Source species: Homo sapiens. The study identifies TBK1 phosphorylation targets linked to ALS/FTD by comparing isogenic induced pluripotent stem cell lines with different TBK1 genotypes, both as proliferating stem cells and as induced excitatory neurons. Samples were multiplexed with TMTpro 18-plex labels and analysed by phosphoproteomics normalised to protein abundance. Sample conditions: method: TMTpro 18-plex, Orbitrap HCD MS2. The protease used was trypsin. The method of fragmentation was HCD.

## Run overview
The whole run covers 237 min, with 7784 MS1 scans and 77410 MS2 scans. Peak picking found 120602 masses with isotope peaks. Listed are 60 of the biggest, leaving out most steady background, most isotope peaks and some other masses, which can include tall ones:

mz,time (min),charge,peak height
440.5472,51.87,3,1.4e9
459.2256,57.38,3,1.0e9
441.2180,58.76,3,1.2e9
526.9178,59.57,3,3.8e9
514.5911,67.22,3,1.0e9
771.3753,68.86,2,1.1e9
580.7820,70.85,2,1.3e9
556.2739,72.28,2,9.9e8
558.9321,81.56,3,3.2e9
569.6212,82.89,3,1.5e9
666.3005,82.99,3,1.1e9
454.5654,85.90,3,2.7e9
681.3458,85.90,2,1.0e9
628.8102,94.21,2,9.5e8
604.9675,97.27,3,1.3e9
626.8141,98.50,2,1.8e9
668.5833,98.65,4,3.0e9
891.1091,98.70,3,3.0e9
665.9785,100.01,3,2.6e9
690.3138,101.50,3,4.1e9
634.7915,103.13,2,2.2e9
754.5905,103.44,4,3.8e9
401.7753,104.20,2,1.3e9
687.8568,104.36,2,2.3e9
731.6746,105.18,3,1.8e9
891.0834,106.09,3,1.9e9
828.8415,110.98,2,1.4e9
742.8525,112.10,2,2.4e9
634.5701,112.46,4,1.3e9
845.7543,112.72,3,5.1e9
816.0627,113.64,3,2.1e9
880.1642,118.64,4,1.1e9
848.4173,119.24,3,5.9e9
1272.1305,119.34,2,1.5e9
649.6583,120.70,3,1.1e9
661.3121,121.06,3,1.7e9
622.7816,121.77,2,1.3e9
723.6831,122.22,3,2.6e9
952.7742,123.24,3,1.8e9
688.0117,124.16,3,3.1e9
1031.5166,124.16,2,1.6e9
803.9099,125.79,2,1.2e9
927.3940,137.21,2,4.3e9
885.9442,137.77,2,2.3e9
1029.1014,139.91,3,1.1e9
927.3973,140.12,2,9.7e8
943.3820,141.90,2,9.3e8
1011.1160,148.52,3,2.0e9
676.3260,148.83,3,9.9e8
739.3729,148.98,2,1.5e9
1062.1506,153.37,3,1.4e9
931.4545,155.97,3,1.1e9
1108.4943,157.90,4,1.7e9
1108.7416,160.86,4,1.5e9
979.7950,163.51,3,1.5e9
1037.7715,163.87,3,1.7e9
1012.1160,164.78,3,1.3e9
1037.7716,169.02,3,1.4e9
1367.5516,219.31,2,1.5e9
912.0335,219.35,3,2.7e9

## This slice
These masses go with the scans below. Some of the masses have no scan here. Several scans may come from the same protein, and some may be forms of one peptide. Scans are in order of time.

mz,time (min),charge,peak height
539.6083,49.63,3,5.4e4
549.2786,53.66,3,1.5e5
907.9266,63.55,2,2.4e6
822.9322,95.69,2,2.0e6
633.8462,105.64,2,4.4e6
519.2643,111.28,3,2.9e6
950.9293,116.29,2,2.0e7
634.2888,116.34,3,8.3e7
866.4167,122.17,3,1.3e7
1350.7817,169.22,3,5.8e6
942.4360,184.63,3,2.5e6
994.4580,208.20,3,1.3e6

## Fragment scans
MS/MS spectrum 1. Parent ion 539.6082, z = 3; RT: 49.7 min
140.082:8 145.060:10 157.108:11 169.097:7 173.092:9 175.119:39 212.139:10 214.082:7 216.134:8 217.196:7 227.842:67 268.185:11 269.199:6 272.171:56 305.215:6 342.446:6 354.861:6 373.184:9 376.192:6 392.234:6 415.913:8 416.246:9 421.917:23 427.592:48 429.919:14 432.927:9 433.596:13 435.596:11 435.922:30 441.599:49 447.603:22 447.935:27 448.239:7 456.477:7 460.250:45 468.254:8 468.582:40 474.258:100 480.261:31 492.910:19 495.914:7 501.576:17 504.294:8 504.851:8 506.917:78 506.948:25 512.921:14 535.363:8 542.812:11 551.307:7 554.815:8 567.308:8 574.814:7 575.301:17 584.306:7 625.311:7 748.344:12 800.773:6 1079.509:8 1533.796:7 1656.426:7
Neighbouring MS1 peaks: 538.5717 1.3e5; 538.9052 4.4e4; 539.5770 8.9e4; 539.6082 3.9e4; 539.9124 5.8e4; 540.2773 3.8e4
Assignments: none
Peptide call: none found

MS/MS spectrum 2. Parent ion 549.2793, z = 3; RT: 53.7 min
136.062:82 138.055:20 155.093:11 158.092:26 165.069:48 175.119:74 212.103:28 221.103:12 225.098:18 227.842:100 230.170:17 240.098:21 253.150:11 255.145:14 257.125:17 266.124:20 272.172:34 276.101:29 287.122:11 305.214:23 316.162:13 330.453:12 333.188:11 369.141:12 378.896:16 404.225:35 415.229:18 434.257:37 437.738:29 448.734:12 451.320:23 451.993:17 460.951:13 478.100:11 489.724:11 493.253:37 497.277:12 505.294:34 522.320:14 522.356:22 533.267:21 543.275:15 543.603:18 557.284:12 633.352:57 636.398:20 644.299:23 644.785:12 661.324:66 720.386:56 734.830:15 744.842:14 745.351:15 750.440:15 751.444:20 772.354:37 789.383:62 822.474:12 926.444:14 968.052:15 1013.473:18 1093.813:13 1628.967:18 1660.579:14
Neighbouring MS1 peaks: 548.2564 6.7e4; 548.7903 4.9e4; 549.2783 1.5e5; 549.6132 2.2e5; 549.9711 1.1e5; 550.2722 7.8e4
Assignments: {"y1": 175.119, "y3": 333.188, "y4": 404.225, "y5": 533.267, "y6": 661.324, "y7": 789.383, "y8": 926.444, "y9": 1013.473, "b1": 434.257, "b2": 505.294, "b3": 633.352, "b4": 720.386, "b6^2+": 493.253, "b7^2+": 557.284, "y1-17": 158.092, "y3-17": 316.162, "y6-17": 644.299, "y7-17": 772.354, "precursor-18^3+": 543.275, "precursor-17^3+": 543.603, "SH internal": 225.098, "QQ internal": 257.125, "HQ internal": 266.124, "intact tag": 305.214}
Peptide call: (tmtpro)-EAQSHQQEAASR (confident, 99%)

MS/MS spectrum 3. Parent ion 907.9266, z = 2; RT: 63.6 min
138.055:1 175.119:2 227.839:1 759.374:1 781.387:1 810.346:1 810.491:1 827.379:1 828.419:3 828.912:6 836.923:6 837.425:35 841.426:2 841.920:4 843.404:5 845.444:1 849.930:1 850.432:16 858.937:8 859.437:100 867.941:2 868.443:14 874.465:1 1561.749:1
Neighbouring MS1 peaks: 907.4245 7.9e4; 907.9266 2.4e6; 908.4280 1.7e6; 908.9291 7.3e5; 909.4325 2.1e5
Assignments: {"y1": 175.119, "y9": 843.404, "b5-98": 874.465, "precursor-98^2+": 858.937}
Peptide call: (tmtpro)-TS(ph)NERPGSGQGQGR (doubtful, 35%); or (tmtpro)-T(ph)SNERPGSGQGQGR (doubtful, 25%); or anything else (tentative, 40%)

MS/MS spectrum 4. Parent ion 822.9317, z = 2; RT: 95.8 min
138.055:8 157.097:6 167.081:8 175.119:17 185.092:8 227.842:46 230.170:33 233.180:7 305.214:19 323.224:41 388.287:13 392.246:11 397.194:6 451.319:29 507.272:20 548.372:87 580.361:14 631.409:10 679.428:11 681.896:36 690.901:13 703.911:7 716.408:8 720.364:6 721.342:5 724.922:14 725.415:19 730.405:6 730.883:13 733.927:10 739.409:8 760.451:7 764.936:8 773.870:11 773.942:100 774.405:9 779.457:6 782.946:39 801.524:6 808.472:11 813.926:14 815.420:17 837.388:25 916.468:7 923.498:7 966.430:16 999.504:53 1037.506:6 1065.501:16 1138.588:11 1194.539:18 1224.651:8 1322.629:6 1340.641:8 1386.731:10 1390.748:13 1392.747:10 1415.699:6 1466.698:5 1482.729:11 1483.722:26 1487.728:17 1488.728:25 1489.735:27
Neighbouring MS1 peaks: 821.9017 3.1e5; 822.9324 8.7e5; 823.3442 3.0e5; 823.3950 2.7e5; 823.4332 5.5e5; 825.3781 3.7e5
Assignments: {"y1": 451.319, "y2": 580.361, "y3": 679.428, "y4": 808.472, "y5": 923.498, "y7": 1138.588, "b1": 392.246, "b2": 507.272, "b5": 837.388, "b6": 966.430, "b7": 1065.501, "b8": 1194.539, "a7": 1037.506, "precursor-18^2+": 813.926, "intact tag": 305.214}
Peptide call: (tmtpro)-SDSQDEVEK(tmtpro) (confident, 99%)

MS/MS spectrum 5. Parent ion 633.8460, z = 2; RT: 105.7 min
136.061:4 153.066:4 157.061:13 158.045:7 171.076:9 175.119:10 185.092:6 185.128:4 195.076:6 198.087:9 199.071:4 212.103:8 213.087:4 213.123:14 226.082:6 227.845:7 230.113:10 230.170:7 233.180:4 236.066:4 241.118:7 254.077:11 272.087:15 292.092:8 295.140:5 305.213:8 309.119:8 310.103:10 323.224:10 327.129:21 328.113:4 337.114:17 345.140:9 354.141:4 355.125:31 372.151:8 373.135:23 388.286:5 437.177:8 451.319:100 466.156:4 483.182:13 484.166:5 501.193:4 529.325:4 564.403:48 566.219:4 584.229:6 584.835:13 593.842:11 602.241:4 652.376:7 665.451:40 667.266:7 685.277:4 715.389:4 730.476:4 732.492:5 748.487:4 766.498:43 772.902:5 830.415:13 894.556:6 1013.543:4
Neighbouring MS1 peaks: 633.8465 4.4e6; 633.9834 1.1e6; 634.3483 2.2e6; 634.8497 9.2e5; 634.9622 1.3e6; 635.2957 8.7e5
Assignments: {"y1": 451.319, "y2": 564.403, "y3": 665.451, "y4": 766.498, "b1": 157.061, "b4": 501.193, "b5": 602.241, "y4-18": 748.487, "b4-18": 483.182, "b4-17": 484.166, "b5-18": 584.229, "b6-18": 685.277, "QES-18 internal": 327.129, "QES internal": 345.140, "intact tag": 305.213}
Peptide call: (ac)-NQESTTIK(tmtpro) (tentative, 40%); or (ac)-NQSETTIK(tmtpro) (doubtful, 35%); or anything else (doubtful, 25%)

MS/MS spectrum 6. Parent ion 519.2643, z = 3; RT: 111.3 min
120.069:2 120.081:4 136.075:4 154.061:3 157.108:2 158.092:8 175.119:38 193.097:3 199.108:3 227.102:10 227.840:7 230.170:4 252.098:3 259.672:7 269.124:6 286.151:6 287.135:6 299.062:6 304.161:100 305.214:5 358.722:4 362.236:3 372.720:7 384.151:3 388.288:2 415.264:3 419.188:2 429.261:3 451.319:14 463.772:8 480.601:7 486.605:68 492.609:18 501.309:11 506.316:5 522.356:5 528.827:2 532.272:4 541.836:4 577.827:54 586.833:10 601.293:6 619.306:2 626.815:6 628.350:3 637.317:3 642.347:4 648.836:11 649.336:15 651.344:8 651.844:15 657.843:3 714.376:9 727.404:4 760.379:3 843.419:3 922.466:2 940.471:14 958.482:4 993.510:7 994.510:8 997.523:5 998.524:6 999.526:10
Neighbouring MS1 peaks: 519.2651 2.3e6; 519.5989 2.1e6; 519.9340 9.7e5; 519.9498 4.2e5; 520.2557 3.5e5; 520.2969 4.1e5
Assignments: {"y1": 175.119, "y2": 304.161, "y3": 419.188, "y4": 532.272, "b1": 362.236, "b2^2+": 259.672, "b4^2+": 372.720, "b5^2+": 429.261, "b8^2+": 626.815, "y1-18": 157.108, "y1-17": 158.092, "y2-18": 286.151, "y2-17": 287.135, "y5-98": 601.293, "y6-98": 714.376, "y7-98": 843.419, "y8-98": 940.471, "b2-17": 501.309, "b4-17": 727.404, "b6-98^2+": 463.772, "b8-98^2+": 577.827, "b9-98^2+": 642.347, "precursor-98^3+": 486.605, "PE-28 internal": 199.108, "PE internal": 227.102, "intact tag": 305.214}
Peptide call: (tmtpro)-GRPEIS(ph)LDER (confident, 99%)

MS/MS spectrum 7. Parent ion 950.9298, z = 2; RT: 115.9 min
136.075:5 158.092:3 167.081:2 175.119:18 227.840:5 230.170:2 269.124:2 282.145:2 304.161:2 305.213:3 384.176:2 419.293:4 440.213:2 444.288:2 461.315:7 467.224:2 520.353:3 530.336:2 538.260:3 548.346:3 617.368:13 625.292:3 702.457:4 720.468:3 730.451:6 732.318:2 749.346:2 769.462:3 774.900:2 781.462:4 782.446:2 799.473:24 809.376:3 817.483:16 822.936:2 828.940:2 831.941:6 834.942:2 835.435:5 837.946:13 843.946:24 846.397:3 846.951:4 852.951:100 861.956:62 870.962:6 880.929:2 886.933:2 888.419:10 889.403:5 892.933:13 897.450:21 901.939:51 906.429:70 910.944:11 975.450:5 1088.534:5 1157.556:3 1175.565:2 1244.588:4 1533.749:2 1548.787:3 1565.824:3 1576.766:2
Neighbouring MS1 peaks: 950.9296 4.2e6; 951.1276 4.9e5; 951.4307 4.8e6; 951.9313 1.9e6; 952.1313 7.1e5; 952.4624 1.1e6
Assignments: {"y1": 175.119, "y2": 304.161, "y3": 467.224, "y4": 538.260, "y5": 625.292, "y7": 809.376, "y8": 906.429, "b1": 461.315, "b2": 548.346, "y1-17": 158.092, "y8-18": 888.419, "y8-17": 889.403, "y9-98": 975.450, "y10-98": 1088.534, "b2-18": 530.336, "b3-98": 617.368, "b4-98": 730.451, "b5-98": 897.450, "a2": 520.353, "precursor-98^2+": 901.939, "PPS internal": 282.145, "PPSSA internal": 440.213, "Y immonium": 136.075, "intact tag": 305.213}
Peptide call: (tmtpro)-RSS(ph)LS(ph)PPSSAYER (tentative, 55%); or (tmtpro)-RS(ph)SLS(ph)PPSSAYER (tentative, 40%)

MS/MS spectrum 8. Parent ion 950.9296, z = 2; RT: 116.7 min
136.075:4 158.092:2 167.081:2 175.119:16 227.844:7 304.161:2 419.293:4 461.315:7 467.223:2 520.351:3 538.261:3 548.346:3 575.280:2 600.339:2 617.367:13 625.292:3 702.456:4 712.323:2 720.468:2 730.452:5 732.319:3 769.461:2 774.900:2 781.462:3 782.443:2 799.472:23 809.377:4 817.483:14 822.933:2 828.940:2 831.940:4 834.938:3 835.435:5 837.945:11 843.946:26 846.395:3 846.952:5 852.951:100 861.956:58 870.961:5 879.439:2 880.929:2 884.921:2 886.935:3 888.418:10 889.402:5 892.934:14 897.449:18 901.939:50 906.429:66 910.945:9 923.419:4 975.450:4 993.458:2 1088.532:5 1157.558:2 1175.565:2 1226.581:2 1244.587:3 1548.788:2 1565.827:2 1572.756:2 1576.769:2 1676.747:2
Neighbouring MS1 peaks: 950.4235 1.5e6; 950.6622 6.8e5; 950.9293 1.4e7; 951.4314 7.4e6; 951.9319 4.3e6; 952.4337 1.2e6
Assignments: {"y1": 175.119, "y2": 304.161, "y3": 467.223, "y4": 538.261, "y5": 625.292, "y6": 712.323, "y7": 809.377, "y8": 906.429, "b1": 461.315, "b2": 548.346, "y1-17": 158.092, "y8-18": 888.418, "y8-17": 889.402, "y9-98": 975.450, "y10-98": 1088.532, "b3-98": 617.367, "b4-98": 730.452, "b5-98": 897.449, "a2": 520.351, "precursor-98^2+": 901.939, "Y immonium": 136.075}
Peptide call: (tmtpro)-RSS(ph)LS(ph)PPSSAYER (leaning, 70%); or (tmtpro)-RS(ph)SLS(ph)PPSSAYER (doubtful, 25%)

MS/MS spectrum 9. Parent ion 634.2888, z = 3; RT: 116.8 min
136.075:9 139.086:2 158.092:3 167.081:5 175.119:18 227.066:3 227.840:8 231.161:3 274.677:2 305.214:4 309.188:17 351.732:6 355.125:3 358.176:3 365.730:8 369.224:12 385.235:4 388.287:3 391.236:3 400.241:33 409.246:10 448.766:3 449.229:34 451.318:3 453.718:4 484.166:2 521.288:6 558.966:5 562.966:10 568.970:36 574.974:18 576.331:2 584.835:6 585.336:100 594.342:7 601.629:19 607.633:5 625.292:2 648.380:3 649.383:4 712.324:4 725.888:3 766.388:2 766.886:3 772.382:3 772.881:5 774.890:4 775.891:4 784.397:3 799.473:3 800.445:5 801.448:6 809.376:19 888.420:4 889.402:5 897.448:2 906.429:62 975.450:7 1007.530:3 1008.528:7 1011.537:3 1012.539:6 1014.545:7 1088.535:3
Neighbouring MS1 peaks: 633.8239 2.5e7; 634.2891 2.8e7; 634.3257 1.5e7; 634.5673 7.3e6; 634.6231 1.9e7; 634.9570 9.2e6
Assignments: {"y1": 175.119, "y5": 625.292, "y6": 712.324, "y7": 809.376, "y8": 906.429, "y8^2+": 453.718, "b1^2+": 231.161, "b2^2+": 274.677, "b3^2+": 358.176, "y1-17": 158.092, "y8-18": 888.420, "y8-17": 889.402, "y9-98": 975.450, "y10-98": 1088.535, "b3-98^2+": 309.188, "b4-98^2+": 365.730, "b5-98": 897.448, "b5-98^2+": 449.229, "precursor-98^3+": 601.629, "Y immonium": 136.075, "intact tag": 305.214}
Peptide call: (tmtpro)-RSS(ph)LS(ph)PPSSAYER (fairly confident, 85%); or (tmtpro)-RS(ph)SLS(ph)PPSSAYER (doubtful, 15%)

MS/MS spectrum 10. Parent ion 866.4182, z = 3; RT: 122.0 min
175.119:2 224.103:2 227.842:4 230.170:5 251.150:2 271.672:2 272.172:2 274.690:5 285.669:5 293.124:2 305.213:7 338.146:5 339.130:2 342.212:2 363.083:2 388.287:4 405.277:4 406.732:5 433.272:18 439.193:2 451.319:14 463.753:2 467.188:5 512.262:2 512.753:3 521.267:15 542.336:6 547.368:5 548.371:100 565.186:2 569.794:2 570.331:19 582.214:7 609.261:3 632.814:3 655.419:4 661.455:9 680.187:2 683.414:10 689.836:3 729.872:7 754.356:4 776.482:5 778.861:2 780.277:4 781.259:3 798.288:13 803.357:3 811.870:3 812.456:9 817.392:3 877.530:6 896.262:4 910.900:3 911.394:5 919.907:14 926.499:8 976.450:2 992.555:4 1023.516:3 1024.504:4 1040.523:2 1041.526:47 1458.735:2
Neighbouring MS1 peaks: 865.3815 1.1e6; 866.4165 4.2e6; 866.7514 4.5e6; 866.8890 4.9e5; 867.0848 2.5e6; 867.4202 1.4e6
Assignments: {"y1": 451.319, "y2": 548.371, "y2^2+": 274.690, "y3": 661.455, "y4": 776.482, "y5": 877.530, "y6": 992.555, "y11^2+": 778.861, "b1": 433.272, "b2": 570.331, "b2^2+": 285.669, "b3": 683.414, "b3^2+": 342.212, "b4": 812.456, "b4^2+": 406.732, "b5": 926.499, "b5^2+": 463.753, "b6": 1041.526, "b6^2+": 521.267, "b7^2+": 569.794, "y11-98": 1458.735, "y11-98^2+": 729.872, "b6-18": 1023.516, "b6-17": 1024.504, "b6-18^2+": 512.262, "b6-17^2+": 512.753, "b9-98^2+": 632.814, "b10-98^2+": 689.836, "b11-98^2+": 754.356, "b12-98^2+": 811.870, "b14-98^2+": 919.907, "b15-98^2+": 976.450, "a1": 405.277, "a2": 542.336, "a3": 655.419, "HL internal": 251.150, "PGS(ph)NED internal": 680.187, "intact tag": 305.213}
Peptide call: (tmtpro)-QHLENDPGS(ph)NEDTDIPK(tmtpro) (confident, 99%)

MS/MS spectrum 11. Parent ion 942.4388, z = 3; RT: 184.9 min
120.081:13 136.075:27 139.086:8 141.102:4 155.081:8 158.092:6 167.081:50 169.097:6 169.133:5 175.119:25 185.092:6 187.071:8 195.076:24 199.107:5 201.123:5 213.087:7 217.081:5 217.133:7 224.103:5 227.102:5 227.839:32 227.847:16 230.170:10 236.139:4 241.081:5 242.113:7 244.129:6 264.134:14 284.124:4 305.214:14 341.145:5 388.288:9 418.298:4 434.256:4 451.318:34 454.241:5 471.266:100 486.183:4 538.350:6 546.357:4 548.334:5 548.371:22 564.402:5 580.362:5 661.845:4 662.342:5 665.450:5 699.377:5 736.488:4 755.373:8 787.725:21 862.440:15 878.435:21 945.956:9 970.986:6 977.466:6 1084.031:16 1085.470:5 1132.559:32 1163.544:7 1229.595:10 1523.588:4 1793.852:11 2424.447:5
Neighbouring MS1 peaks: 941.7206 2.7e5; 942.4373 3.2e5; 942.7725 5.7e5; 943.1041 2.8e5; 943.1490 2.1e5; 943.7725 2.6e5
Assignments: {"y1": 175.119, "y4": 471.266, "y4^2+": 236.139, "y6": 699.377, "y7": 862.440, "y8": 977.466, "y9": 1163.544, "y13^2+": 970.986, "y15^2+": 1084.031, "y16^2+": 1132.559, "y1-17": 158.092, "y4-17": 454.241, "DPA internal": 284.124, "Y immonium": 136.075, "intact tag": 305.214}
Peptide call: (ac)-ASPS(ph)PPPESK(tmtpro)EEWDYLDPAQR (tentative, 45%); or (ac)-AS(ph)PSPPPESK(tmtpro)EEWDYLDPAQR (tentative, 45%)

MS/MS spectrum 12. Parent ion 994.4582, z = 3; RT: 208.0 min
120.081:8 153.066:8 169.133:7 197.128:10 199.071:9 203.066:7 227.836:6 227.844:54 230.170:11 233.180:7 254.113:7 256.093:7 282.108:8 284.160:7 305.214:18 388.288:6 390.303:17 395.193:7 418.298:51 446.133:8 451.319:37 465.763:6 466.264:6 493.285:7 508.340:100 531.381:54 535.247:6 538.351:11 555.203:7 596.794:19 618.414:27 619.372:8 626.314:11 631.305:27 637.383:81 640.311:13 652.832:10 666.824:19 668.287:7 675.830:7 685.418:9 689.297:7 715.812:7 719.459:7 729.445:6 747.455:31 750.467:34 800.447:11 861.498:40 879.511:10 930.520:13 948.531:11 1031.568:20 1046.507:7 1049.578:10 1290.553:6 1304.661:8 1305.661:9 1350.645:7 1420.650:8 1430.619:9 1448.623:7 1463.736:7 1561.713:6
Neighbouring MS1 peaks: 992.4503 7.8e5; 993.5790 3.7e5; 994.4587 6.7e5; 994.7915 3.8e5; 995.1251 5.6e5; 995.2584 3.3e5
Assignments: {"y1": 451.319, "y2": 508.340, "y3": 637.383, "y4": 750.467, "y5": 879.511, "y6": 1046.507, "y10": 1420.650, "b1": 418.298, "b2": 531.381, "b3": 618.414, "b4": 747.455, "b5": 861.498, "b8": 1290.553, "b10": 1448.623, "b11": 1561.713, "y3-18": 619.372, "y6-98": 948.531, "y7-98": 1049.578, "b4-18": 729.445, "b6-98": 930.520, "b10-98": 1350.645, "b10-18": 1430.619, "b11-98": 1463.736, "a1": 390.303, "a4": 719.459, "DS internal": 203.066, "intact tag": 305.214}
Peptide call: (tmtpro)-IISENS(ph)M(ox)DSAISDATS(ph)ELEGK(tmtpro) (confident, 98%)

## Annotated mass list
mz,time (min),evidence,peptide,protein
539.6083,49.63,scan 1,unknown,-
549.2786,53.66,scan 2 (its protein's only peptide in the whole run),(tmtpro)-EAQSHQQEAASR,CCDC92B (rests on one peptide)
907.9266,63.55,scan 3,(tmtpro)-TS(ph)NERPGSGQGQGR (only a guess),"SNIP1, if the peptide is right"
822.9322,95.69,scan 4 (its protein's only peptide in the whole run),(tmtpro)-SDSQDEVEK(tmtpro),MTFR1 (rests on one peptide)
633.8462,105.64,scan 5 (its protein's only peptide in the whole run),(ac)-NQESTTIK(tmtpro) (only a guess),"ARHGAP18, if the peptide is right (rests on one peptide)"
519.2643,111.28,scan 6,(tmtpro)-GRPEIS(ph)LDER,SETD2
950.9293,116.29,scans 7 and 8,(tmtpro)-RSS(ph)LS(ph)PPSSAYER (site uncertain),SETD2
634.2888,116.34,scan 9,(tmtpro)-RSS(ph)LS(ph)PPSSAYER (site uncertain),SETD2
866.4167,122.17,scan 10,(tmtpro)-QHLENDPGS(ph)NEDTDIPK(tmtpro),TXNL1
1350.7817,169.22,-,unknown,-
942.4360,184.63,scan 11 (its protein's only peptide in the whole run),(ac)-ASPS(ph)PPPESK(tmtpro)EEWDYLDPAQR (site uncertain),ZNF189 (rests on one peptide)
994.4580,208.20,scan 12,(tmtpro)-IISENS(ph)M(ox)DSAISDATS(ph)ELEGK(tmtpro),SETD2

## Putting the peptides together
- Scans 6, 7, 8, 9 and 12: 3 peptides of Histone-lysine N-methyltransferase SETD2 (SETD2, Q9BYW2). These scans cover residues 975-984, 1883-1903 and 2078-2090 of its 2564 residues.